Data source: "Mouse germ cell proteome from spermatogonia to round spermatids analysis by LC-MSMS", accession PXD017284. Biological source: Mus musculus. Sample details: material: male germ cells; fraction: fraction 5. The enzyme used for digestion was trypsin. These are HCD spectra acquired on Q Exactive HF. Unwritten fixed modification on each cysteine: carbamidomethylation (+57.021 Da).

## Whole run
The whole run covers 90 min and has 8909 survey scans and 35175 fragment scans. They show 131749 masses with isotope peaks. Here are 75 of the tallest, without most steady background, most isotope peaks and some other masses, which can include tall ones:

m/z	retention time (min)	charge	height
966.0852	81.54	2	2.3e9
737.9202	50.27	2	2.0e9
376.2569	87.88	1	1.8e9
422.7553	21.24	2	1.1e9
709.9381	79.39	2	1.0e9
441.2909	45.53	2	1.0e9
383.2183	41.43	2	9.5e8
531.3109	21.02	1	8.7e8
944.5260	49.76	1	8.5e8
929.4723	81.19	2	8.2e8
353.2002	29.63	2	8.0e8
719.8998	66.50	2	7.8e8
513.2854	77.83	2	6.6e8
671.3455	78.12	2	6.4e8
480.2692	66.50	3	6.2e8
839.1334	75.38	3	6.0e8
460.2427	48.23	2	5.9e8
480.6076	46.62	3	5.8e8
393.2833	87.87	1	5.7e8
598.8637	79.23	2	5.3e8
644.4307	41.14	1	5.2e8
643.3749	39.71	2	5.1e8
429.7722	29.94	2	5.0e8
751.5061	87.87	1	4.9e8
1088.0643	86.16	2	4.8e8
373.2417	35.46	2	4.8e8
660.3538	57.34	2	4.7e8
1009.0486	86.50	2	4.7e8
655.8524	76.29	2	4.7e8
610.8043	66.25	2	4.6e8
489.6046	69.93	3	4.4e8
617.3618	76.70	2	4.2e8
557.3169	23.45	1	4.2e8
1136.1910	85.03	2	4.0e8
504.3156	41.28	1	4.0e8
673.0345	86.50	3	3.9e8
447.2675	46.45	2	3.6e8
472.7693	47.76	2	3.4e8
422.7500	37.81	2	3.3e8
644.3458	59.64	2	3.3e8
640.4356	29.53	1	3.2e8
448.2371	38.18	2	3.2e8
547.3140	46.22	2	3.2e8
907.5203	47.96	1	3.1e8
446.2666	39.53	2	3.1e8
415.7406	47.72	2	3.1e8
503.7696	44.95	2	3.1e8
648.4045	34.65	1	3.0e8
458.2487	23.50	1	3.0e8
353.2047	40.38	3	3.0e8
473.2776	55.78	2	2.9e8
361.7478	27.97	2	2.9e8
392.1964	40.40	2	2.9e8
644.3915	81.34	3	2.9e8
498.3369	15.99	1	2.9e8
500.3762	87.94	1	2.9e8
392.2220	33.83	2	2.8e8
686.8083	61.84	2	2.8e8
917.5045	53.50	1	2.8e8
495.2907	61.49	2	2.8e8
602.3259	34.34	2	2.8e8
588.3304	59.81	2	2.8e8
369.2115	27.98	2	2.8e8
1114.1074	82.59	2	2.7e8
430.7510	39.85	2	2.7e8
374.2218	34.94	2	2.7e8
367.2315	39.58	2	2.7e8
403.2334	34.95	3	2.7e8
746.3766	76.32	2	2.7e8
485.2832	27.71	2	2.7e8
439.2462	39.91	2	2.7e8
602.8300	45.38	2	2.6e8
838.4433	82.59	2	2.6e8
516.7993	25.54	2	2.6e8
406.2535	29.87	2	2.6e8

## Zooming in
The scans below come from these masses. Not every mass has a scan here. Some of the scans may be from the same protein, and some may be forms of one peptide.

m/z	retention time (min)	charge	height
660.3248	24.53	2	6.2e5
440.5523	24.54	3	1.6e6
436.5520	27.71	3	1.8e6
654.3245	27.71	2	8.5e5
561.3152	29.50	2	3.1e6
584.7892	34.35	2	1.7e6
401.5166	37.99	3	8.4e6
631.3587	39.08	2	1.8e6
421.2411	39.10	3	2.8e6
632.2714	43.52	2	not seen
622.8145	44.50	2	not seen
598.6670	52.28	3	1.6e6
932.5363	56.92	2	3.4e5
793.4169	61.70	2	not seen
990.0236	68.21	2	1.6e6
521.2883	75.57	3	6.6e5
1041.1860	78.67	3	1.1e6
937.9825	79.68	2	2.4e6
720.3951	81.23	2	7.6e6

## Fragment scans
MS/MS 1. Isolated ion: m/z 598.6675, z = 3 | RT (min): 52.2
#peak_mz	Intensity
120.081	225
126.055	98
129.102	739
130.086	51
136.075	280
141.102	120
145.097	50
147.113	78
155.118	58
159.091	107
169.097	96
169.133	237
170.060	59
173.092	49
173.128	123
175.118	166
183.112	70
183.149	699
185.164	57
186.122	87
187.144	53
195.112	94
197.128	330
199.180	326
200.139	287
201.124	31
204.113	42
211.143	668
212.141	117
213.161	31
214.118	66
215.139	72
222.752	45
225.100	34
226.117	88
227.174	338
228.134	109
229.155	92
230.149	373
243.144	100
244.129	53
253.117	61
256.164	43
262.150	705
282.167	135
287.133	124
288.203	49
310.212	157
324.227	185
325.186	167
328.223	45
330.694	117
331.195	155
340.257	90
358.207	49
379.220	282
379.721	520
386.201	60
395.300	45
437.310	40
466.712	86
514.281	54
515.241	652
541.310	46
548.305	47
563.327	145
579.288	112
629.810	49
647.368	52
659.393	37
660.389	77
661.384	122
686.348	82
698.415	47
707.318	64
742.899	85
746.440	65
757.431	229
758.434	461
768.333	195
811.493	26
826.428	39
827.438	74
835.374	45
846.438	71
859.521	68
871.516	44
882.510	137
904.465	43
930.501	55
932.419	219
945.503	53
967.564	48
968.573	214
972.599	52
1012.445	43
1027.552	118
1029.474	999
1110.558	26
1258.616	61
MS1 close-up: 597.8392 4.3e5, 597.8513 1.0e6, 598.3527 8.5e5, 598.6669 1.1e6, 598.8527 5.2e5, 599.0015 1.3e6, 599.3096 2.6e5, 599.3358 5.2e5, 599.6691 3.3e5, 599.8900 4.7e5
Marked peaks: 175.118 is y1 +R; 262.150 is y2 +S; 707.318 is y6; 835.374 is y7 +Q; 932.419 is y8 +P; 466.712 is y8^2; 1029.474 is y9 +P; 515.241 is y9^2; 579.288 is y10^2 +K; 1258.616 is y11 +T; 629.810 is y11^2; 686.348 is y12^2 +L; 742.899 is y13^2 +I; 197.128 is b2 +VP; 310.212 is b3 +L; 1012.445 is y9-NH3; 169.133 is a2; 324.227 is int. PLI; 328.223 is int. ILT; 340.257 is int. LIL; 437.310 is int. PLIL
Best match: VPLILTKPPQQAMDSR
Confidence: 0.99
Further peaks fit a co-eluting peptide: NLPLPPPPPPR [z=2] - 228.134 is b2; 325.186 is b3; 563.327 is y5; 757.431 is y7; 967.564 is y9

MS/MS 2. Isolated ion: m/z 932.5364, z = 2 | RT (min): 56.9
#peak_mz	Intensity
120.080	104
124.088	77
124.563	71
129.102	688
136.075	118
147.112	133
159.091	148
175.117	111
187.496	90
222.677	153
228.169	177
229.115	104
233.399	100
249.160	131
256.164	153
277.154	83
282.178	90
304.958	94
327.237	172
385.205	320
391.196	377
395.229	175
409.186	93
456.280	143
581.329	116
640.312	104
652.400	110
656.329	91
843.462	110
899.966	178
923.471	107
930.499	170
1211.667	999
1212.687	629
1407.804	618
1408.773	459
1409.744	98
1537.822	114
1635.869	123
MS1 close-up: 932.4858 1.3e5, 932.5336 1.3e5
Marked peaks: 175.117 is y1 +R; 843.462 is y9; 930.499 is y10 +S; 1211.667 is y13 +PAI; 1407.804 is y15 +PV; 228.169 is b2 +VK; 327.237 is b3 +V; 456.280 is b4 +E; 652.400 is b6 +PV; 282.178 is int. PAI
Best match: VKVEPVPAISPATLGAASR at M+1
Confidence: 0.90

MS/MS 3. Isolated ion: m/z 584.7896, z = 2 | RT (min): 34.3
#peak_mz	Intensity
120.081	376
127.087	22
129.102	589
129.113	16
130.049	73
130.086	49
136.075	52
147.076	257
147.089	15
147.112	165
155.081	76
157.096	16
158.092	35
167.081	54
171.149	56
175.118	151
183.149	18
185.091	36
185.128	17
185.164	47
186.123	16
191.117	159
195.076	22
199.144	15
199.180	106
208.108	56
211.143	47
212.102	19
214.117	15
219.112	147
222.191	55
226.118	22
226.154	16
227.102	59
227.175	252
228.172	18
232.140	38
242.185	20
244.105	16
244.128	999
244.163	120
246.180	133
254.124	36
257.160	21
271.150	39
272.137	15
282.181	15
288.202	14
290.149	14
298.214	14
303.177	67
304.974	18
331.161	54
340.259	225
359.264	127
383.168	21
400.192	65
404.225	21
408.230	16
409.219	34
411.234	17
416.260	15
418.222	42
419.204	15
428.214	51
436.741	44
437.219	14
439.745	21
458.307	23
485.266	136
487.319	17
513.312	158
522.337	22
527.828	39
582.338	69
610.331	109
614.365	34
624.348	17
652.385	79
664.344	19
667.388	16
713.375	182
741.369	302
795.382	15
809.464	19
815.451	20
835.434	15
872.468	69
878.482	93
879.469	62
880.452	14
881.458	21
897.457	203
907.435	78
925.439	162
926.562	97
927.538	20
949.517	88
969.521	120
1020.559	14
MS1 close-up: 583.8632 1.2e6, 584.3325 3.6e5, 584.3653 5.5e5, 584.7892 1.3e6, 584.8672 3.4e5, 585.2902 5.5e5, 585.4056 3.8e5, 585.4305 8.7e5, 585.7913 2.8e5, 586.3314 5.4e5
Marked peaks: 147.076 is y1 +Q; 244.128 is y2 +P; 331.161 is y3 +S; 428.214 is y4 +P; 271.150 is b2 +NR; 400.192 is b3 +E; 610.331 is b5 +PL; 741.369 is b6 +M; 130.049 is y1-NH3; 226.118 is y2-H2O; 227.102 is y2-NH3; 254.124 is b2-NH3; 383.168 is b3-NH3; 907.435 is b8-H2O; 582.338 is a5; 713.375 is a6; 129.113 is imm(R)
Best match: NREPLMPSPQ
Confidence: 0.99

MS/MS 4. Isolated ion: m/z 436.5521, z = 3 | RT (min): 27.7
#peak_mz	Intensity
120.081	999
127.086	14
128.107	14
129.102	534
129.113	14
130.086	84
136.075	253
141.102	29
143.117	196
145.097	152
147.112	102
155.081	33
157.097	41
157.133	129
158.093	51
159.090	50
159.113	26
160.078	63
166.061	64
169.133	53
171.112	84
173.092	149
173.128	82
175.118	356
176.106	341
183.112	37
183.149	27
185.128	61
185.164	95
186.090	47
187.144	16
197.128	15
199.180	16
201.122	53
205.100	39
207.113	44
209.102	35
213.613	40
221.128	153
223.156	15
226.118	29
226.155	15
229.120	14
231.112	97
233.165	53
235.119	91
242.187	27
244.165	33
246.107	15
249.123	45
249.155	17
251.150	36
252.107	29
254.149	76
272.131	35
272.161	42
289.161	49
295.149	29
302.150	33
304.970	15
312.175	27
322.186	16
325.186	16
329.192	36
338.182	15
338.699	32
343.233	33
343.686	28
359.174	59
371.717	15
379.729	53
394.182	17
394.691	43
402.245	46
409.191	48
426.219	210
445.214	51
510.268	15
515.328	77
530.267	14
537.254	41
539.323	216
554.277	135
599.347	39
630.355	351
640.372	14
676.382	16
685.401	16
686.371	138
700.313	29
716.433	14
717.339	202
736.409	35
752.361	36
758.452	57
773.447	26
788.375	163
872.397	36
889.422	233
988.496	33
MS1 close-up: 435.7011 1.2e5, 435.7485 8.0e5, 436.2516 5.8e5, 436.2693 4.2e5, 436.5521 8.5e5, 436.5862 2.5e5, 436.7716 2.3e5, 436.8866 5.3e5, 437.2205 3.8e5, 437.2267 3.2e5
Marked peaks: 175.118 is y1 +R; 312.175 is y2 +H; 426.219 is y3 +N; 213.613 is y3^2; 554.277 is y4 +Q; 717.339 is y5 +Y; 359.174 is y5^2; 788.375 is y6 +A; 394.691 is y6^2; 889.422 is y7 +T; 445.214 is y7^2; 988.496 is y8 +V; 530.267 is y9^2 +A; 249.123 is b2 +FT; 158.093 is y1-NH3; 295.149 is y2-NH3; 409.191 is y3-NH3; 205.100 is y3-NH3^2; 537.254 is y4-NH3; 700.313 is y5-NH3; 872.397 is y7-NH3; 231.112 is b2-H2O; 302.150 is b3-H2O; 221.128 is a2; 143.117 is int. AV-CO; 145.097 is int. TA-CO; 155.081 is int. TA-H2O; 171.112 is int. AV; 173.092 is int. TA; 173.128 is int. VT-CO; 183.112 is int. VT-H2O; 201.122 is int. VT; 252.107 is int. NH; 254.149 is int. TAV-H2O; 272.161 is int. TAV; 120.081 is imm(F); 129.113 is imm(R); 136.075 is imm(Y)
Best match: FTAVTAYQNHR
Confidence: 0.99

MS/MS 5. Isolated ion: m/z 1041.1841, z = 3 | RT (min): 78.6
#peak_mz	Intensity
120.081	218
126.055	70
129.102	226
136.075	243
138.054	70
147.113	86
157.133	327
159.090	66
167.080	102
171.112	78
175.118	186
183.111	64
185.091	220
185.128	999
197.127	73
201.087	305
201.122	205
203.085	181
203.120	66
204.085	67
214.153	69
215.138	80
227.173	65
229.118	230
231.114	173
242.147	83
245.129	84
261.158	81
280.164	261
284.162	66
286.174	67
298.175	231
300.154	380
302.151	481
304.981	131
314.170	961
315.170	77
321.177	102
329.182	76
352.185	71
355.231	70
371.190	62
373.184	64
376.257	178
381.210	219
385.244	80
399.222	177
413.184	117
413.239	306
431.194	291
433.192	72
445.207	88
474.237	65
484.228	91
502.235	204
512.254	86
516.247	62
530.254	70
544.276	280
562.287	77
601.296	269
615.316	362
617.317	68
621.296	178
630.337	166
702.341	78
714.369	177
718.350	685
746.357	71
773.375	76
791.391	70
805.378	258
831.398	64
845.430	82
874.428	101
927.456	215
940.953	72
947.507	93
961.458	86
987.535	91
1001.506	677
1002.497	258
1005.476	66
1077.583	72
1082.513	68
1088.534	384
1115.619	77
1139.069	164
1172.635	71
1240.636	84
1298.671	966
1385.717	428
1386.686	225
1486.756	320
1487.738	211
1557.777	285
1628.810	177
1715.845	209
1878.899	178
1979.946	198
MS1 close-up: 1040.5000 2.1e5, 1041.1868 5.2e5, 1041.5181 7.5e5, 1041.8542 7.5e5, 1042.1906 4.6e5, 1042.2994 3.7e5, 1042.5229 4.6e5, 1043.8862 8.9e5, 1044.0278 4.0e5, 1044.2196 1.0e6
Marked peaks: 147.113 is y1 +K; 321.177 is y3 +SS; 621.296 is y5 +HY; 718.350 is y6 +P; 805.378 is y7 +S; 1001.506 is y9 +PV; 1088.534 is y10 +S; 1298.671 is y12 +PL; 1385.717 is y13 +S; 1486.756 is y14 +T; 1557.777 is y15 +A; 1628.810 is y16 +A; 1715.845 is y17 +S; 1878.899 is y18 +Y; 1979.946 is y19 +T; 1139.069 is y22^2 +PSI; 185.128 is b2 +IA; 314.170 is b3 +E; 413.239 is b4 +V; 544.276 is b5 +M; 615.316 is b6 +A; 845.430 is b8 +VM; 129.102 is y1-H2O; 302.151 is y5-H2O^2; 157.133 is a2; 286.174 is a3; 385.244 is a4; 167.080 is int. PS-H2O; 171.112 is int. AV; 183.111 is int. SI-H2O; 185.091 is int. PS; 197.127 is int. PV; 201.087 is int. AE; 201.122 is int. SI; 203.085 is int. MA; 203.120 is int. VM-CO; 215.138 is int. IT; 229.118 is int. EV; 231.114 is int. VM; 280.164 is int. PSI-H2O; 284.162 is int. SPV; 298.175 is int. PSI; 300.154 is int. AEV; 371.190 is int. SPVS; 381.210 is int. PVSP; 399.222 is int. PSIT; 431.194 is int. AEVM; 433.192 is int. MAVM; 562.287 is int. PSITY; 136.075 is imm(Y)
Best match: IAEVMAVMPSITYSAATSPLSPVSPHYSSK
Confidence: 0.99

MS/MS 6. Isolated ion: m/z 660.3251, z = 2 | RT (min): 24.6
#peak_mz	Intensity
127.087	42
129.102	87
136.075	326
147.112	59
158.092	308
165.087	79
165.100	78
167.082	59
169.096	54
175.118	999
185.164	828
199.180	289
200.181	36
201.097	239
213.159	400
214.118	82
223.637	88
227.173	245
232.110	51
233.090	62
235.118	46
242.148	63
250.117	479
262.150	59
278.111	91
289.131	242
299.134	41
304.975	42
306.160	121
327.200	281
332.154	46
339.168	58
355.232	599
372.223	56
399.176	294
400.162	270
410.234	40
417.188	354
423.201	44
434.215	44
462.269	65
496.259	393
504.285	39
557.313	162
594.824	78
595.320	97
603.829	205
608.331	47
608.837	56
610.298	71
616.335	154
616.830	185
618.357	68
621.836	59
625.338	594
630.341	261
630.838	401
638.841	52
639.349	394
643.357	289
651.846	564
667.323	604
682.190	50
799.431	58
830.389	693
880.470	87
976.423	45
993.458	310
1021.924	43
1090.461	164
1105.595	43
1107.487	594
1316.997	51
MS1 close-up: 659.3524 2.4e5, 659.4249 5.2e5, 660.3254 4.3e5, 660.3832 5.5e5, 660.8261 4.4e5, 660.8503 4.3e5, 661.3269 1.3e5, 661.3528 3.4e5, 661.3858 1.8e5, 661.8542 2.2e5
Marked peaks: 175.118 is y1 +R; 262.150 is y2 +S; 496.259 is y4 +PH; 610.298 is y5 +N; 667.323 is y6 +G; 830.389 is y7 +Y; 993.458 is y8 +Y; 1107.487 is y9 +N; 213.159 is b2 +LV; 327.200 is b3 +N; 158.092 is y1-NH3; 976.423 is y8-NH3; 1090.461 is y9-NH3; 185.164 is a2; 214.118 is int. VN; 235.118 is int. PH; 250.117 is int. NY-CO; 278.111 is int. NY; 136.075 is imm(Y)
Best match: LVNYYGNPHSR
Confidence: 0.99

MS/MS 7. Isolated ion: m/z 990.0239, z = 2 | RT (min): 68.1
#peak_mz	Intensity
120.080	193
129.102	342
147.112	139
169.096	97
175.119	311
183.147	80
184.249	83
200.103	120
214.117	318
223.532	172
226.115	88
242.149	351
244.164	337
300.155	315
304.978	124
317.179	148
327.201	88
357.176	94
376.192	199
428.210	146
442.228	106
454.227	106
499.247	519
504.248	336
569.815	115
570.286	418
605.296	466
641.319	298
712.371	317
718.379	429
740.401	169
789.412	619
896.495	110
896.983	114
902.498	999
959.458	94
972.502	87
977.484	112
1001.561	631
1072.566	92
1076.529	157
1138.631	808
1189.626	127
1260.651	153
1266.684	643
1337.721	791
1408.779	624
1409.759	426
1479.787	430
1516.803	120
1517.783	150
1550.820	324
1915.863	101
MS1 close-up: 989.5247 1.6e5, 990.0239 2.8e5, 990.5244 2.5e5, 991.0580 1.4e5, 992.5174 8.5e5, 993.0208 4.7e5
Marked peaks: 175.119 is y1 +R; 376.192 is y4 +GSG; 504.248 is y6 +GA; 605.296 is y7 +T; 718.379 is y8 +L; 789.412 is y9 +A; 902.498 is y10 +L; 1001.561 is y11 +V; 1138.631 is y12 +H; 569.815 is y12^2; 1266.684 is y13 +Q; 1337.721 is y14 +A; 1408.779 is y15 +A; 1479.787 is y16 +A; 740.401 is y16^2; 1550.820 is y17 +A; 896.495 is y19^2 +LQ; 300.155 is b3 +ADL; 428.210 is b4 +Q; 499.247 is b5 +A; 570.286 is b6 +A; 641.319 is b7 +A; 712.371 is b8 +A; 977.484 is b10 +QH; 1076.529 is b11 +V; 1189.626 is b12 +L; 1260.651 is b13 +A; 959.458 is b10-H2O; 200.103 is int. QA; 214.117 is int. AAA; 242.149 is int. LQ; 357.176 is int. DLQ
Best match: ADLQAAAAQHVLALTGAGSGR at M+1
Confidence: 0.99

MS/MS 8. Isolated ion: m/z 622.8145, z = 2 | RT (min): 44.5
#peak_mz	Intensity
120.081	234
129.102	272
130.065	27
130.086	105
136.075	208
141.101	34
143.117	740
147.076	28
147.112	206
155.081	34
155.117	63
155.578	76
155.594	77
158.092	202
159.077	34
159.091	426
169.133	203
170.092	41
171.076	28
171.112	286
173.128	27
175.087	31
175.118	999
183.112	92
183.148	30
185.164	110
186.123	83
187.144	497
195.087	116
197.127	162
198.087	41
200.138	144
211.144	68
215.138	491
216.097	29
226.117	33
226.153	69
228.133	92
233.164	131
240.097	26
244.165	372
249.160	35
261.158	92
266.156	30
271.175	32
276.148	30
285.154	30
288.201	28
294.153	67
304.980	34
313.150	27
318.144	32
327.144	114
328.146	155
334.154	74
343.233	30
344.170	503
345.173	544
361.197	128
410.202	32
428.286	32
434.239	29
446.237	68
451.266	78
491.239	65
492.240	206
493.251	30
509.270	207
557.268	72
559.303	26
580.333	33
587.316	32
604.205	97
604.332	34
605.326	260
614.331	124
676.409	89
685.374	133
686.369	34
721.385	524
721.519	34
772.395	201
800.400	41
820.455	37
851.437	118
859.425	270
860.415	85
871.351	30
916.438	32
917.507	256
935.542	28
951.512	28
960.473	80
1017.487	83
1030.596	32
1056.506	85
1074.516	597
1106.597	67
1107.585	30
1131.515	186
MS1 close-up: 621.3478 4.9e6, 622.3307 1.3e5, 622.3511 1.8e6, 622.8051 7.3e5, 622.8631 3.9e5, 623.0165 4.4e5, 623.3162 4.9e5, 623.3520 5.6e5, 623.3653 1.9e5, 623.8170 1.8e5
Marked peaks: 175.118 is y1 +R; 288.201 is y2 +L; 451.266 is y3 +Y; 614.331 is y4 +Y; 772.395 is y6 +SA; 859.425 is y7 +S; 960.473 is y8 +T; 1017.487 is y9 +G; 1074.516 is y10 +G; 171.112 is b2 +GI; 228.133 is b3 +G; 285.154 is b4 +G; 158.092 is y1-NH3; 271.175 is y2-NH3; 434.239 is y3-NH3; 1056.506 is y10-H2O; 143.117 is a2; 200.138 is a3; 198.087 is int. GGT-H2O; 216.097 is int. GGT; 136.075 is imm(Y)
Best match: GIGGTSSAYYLR
Confidence: 0.99

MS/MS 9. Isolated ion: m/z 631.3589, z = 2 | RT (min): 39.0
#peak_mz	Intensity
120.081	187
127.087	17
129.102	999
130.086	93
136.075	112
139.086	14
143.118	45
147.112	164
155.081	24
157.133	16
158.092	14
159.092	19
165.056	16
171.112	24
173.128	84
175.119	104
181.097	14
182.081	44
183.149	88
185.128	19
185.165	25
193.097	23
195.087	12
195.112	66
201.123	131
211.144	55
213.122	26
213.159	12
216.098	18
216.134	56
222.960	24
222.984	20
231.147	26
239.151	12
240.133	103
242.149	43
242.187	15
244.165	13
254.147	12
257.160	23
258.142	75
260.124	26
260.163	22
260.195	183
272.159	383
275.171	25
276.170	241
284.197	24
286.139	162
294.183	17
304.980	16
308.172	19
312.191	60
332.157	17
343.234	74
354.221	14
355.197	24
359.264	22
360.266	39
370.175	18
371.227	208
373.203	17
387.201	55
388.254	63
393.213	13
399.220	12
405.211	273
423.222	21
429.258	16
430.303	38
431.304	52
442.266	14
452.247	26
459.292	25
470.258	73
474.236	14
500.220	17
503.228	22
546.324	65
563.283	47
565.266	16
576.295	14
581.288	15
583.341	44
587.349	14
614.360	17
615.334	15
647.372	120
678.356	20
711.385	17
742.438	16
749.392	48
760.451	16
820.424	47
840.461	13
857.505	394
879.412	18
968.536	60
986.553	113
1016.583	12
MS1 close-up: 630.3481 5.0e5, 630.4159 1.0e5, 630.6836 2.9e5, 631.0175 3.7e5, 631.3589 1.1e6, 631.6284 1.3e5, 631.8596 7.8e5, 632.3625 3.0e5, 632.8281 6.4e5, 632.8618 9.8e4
Marked peaks: 147.112 is y1 +K; 275.171 is y2 +Q; 388.254 is y3 +L; 459.292 is y4 +A; 546.324 is y5 +S; 647.372 is y6 +T; 760.451 is y7 +I; 857.505 is y8 +P; 429.258 is y8^2; 986.553 is y9 +E; 276.170 is b2 +FK; 405.211 is b3 +E; 129.102 is y1-H2O; 130.086 is y1-NH3; 257.160 is y2-H2O; 258.142 is y2-NH3; 371.227 is y3-NH3; 442.266 is y4-NH3; 742.438 is y7-H2O; 968.536 is y9-H2O; 387.201 is b3-H2O; 393.213 is b7-H2O^2; 254.147 is int. SAL-H2O; 260.124 is int. TSA; 272.159 is int. SAL; 312.191 is int. PIT; 355.197 is int. KEP; 399.220 is int. PITS; 470.258 is int. PITSA; 583.341 is int. PITSAL; 120.081 is imm(F)
Best match: FKEPITSALQK
Confidence: 0.99

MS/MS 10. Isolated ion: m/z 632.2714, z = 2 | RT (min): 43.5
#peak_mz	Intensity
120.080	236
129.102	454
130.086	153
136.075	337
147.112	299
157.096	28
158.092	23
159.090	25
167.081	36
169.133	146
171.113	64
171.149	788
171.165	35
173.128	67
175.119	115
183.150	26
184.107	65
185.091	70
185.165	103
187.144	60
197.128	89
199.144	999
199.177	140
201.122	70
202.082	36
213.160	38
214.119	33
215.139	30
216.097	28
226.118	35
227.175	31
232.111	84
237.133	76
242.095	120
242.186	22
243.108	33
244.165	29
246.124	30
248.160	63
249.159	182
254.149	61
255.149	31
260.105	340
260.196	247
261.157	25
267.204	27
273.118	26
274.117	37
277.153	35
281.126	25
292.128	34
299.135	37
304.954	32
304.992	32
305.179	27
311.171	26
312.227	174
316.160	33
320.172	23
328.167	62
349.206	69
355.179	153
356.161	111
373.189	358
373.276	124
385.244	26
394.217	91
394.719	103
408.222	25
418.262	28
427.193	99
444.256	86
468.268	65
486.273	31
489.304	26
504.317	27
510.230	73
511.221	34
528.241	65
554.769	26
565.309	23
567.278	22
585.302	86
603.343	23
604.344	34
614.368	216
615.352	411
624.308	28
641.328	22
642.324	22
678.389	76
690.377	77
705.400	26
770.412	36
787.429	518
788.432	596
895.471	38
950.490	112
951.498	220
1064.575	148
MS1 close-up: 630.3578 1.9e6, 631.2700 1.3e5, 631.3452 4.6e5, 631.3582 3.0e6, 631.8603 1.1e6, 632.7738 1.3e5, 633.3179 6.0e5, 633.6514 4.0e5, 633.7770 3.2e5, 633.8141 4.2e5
Marked peaks: no assignments
Best match: none found

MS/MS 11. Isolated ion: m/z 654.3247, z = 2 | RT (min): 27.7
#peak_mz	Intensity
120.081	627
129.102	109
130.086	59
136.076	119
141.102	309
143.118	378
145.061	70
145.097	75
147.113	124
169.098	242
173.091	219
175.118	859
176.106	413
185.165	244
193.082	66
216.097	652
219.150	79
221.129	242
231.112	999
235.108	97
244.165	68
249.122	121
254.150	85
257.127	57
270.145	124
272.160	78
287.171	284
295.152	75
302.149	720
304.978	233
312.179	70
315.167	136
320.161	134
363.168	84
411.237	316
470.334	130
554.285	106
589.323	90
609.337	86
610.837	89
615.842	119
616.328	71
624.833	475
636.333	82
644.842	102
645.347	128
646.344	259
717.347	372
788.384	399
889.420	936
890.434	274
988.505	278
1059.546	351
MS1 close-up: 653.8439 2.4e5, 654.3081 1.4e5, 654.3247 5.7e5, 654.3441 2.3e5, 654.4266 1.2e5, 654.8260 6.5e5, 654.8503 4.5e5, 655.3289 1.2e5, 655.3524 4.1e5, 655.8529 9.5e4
The same neutral mass as scan 4, in a different charge state and at about the same time. The peaks in common include scan 4's b2, y1, y2, y4, y5, y6, y7 and y8.
Marked peaks: 175.118 is y1 +R; 312.179 is y2 +H; 554.285 is y4 +QN; 717.347 is y5 +Y; 788.384 is y6 +A; 889.420 is y7 +T; 988.505 is y8 +V; 1059.546 is y9 +A; 249.122 is b2 +FT; 320.161 is b3 +A; 295.152 is y2-NH3; 231.112 is b2-H2O; 302.149 is b3-H2O; 221.129 is a2; 145.097 is int. TA-CO; 173.091 is int. TA; 235.108 is int. AY; 254.150 is int. TAV-H2O; 272.160 is int. TAV; 363.168 is int. AYQ; 120.081 is imm(F); 136.076 is imm(Y)
Best match: FTAVTAYQNHR
Confidence: 0.99

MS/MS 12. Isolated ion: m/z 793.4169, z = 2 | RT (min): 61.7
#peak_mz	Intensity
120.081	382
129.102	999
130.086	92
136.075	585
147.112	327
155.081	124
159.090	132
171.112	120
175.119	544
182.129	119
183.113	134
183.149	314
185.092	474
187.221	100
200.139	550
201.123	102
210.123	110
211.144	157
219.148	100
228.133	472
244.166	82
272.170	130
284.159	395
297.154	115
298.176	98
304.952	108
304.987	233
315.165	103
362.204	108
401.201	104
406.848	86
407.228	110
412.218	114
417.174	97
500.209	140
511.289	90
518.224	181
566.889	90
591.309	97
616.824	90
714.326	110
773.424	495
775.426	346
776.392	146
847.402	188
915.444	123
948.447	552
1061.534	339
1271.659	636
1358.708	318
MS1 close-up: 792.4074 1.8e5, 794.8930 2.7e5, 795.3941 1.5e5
Marked peaks: 175.119 is y1 +R; 272.170 is y2 +P; 847.402 is y7; 948.447 is y8 +T; 1061.534 is y9 +L; 1271.659 is y11 +PL; 1358.708 is y12 +S; 228.133 is b2 +QV; 315.165 is b3 +S; 412.218 is b4 +P; 210.123 is b2-H2O; 297.154 is b3-H2O; 200.139 is a2; 284.159 is int. VSP; 298.176 is int. SPL; 159.090 is imm(W)
Best match: QVSPLLTSQSWSPR
Confidence: 0.99

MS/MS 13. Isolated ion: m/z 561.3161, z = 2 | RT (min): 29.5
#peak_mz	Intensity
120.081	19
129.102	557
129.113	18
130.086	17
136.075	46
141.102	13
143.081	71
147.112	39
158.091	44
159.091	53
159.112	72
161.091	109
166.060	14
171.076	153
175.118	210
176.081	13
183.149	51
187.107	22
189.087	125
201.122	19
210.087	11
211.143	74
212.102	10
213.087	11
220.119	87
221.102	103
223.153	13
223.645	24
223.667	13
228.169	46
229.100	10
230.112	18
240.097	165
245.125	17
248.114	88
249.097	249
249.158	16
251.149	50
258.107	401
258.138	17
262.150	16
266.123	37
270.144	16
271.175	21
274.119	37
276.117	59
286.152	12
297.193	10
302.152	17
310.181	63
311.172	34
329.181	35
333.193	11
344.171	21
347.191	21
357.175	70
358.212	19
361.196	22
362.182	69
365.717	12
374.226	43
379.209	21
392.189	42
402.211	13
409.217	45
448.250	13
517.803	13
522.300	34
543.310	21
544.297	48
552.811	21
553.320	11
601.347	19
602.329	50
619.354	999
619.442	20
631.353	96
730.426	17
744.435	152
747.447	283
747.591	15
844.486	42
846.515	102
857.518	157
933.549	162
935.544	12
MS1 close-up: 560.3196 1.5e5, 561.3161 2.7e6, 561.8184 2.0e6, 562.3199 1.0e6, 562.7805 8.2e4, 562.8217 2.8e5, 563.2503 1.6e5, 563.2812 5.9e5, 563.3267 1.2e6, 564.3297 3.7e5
Marked peaks: 175.118 is y1 +R; 262.150 is y2 +S; 409.217 is y3 +F; 522.300 is y4 +I; 619.354 is y5 +P; 310.181 is y5^2; 747.447 is y6 +K; 374.226 is y6^2; 846.515 is y7 +V; 933.549 is y8 +S; 517.803 is y9^2 +T; 189.087 is b2 +ST; 276.117 is b3 +S; 158.091 is y1-NH3; 245.125 is y2-NH3; 392.189 is y3-NH3; 601.347 is y5-H2O; 602.329 is y5-NH3; 730.426 is y6-NH3; 365.717 is y6-NH3^2; 171.076 is b2-H2O; 258.107 is b3-H2O; 357.175 is b4-H2O; 161.091 is a2; 159.112 is int. SV-CO; 183.149 is int. PI-CO; 187.107 is int. SV; 211.143 is int. PI; 228.169 is int. VK; 358.212 is int. PIF; 120.081 is imm(F); 129.113 is imm(R)
Best match: STSVKPIFSR
Confidence: 0.99

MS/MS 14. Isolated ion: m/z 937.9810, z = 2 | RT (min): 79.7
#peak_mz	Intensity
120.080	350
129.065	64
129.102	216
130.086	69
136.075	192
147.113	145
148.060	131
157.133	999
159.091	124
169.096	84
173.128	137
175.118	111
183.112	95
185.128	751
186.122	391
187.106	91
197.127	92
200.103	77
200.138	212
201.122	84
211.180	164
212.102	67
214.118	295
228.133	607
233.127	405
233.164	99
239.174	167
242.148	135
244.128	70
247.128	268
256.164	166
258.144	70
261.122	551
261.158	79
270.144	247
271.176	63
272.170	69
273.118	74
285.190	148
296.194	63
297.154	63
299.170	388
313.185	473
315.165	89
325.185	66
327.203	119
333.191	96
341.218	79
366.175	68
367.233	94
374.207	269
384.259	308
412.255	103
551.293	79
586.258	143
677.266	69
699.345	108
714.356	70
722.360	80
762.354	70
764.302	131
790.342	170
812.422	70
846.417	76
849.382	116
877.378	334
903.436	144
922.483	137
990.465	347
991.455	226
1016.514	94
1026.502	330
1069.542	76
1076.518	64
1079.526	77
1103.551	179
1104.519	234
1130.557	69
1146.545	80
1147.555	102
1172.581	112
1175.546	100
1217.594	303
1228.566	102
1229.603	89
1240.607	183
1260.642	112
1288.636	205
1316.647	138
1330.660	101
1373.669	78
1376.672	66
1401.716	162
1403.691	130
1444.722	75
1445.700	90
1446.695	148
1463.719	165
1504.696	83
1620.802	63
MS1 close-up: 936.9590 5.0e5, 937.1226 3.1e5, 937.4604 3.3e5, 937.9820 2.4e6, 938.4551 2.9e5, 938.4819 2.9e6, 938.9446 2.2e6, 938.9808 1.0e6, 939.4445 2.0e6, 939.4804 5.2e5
Marked peaks: 148.060 is y1 +E; 247.128 is y2 +V; 1172.581 is y10; 1376.672 is y12 +GF; 1463.719 is y13 +S; 185.128 is b2 +AI; 256.164 is b3 +A; 313.185 is b4 +G; 412.255 is b5 +V; 1175.546 is b12; 1288.636 is b13 +L; 1401.716 is b14 +I; 1445.700 is y13-H2O; 1446.695 is y13-NH3; 157.133 is a2; 285.190 is a4; 384.259 is a5; 1147.555 is a12; 1260.642 is a13; 228.133 is int. AGV; 242.148 is int. IAG; 244.128 is int. GVS; 315.165 is int. AGVS; 327.203 is int. LNV; 341.218 is int. ILN; 366.175 is int. DHL; 120.080 is imm(F); 136.075 is imm(Y)
Best match: AIAGVSGFGYDHLILNVE
Confidence: 0.99

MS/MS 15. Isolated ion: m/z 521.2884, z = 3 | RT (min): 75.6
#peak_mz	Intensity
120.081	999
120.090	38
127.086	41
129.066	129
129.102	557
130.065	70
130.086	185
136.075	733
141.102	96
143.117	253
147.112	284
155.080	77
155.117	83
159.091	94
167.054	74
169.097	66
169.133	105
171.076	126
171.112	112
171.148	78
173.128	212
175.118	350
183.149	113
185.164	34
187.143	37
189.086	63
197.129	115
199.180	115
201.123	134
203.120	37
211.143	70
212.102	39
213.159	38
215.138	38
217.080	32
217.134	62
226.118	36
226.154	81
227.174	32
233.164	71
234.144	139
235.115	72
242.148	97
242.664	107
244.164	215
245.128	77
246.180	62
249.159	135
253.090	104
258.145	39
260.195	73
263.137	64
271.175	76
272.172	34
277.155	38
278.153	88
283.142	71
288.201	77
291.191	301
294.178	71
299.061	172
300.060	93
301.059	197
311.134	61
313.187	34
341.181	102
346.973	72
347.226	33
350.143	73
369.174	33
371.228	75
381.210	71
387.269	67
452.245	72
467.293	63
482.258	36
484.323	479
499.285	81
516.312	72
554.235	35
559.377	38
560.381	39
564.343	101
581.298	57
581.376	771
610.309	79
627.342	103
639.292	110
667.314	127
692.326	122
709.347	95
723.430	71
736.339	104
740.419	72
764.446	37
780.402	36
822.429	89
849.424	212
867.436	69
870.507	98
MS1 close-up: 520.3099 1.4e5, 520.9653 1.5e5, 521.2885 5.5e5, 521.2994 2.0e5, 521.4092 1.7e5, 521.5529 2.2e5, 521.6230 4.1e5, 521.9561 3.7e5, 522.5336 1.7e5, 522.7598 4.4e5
Marked peaks: 147.112 is y1 +K; 234.144 is y2 +S; 381.210 is y3 +F; 452.245 is y4 +A; 581.298 is y5 +E; 709.347 is y6 +Q; 822.429 is y7 +L; 258.145 is b2 +KE; 371.228 is b3 +L; 499.285 is b4 +Q; 627.342 is b5 +Q; 740.419 is b6 +L; 129.102 is y1-H2O; 130.086 is y1-NH3; 692.326 is y6-NH3; 482.258 is b4-NH3; 610.309 is b5-NH3; 120.081 is imm(F)
Best match: KELQQLLQEAFSK
Confidence: 0.99

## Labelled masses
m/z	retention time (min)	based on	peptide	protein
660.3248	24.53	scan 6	LVNYYGNPHSR	Nfs1
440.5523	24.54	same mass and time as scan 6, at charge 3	LVNYYGNPHSR	Nfs1
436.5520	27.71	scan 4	FTAVTAYQNHR	Tbx1 (or a close relative)
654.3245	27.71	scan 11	FTAVTAYQNHR	Tbx1 (or a close relative)
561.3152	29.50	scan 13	STSVKPIFSR	Ndufa6
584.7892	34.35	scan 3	NREPLMPSPQ	Tomm70
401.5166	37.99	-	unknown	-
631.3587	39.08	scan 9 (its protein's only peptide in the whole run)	FKEPITSALQK	Pacrgl (rests on one peptide)
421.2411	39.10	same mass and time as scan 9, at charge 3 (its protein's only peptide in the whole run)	FKEPITSALQK	Pacrgl (rests on one peptide)
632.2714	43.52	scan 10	unknown	-
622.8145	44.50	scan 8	GIGGTSSAYYLR	Pcyox1
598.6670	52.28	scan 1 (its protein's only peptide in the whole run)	VPLILTKPPQQAMDSR	Sap25 (rests on one peptide)
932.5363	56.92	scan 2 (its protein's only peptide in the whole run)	VKVEPVPAISPATLGAASR at M+1	Foxk2 (rests on one peptide)
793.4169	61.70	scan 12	QVSPLLTSQSWSPR	Marf1
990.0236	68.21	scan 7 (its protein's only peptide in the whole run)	ADLQAAAAQHVLALTGAGSGR at M+1	Hgh1 (rests on one peptide)
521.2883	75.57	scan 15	KELQQLLQEAFSK	Marf1
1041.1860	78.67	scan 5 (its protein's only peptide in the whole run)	IAEVMAVMPSITYSAATSPLSPVSPHYSSK	Maco1 (rests on one peptide)
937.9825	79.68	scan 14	AIAGVSGFGYDHLILNVE	Eif3g
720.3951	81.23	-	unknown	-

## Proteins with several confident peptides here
- Scans 12 and 15: 2 peptides of Meiosis regulator and mRNA stability factor 1 (Marf1, Q8BJ34). These scans cover residues 743-756 and 795-807 of its 1730 residues.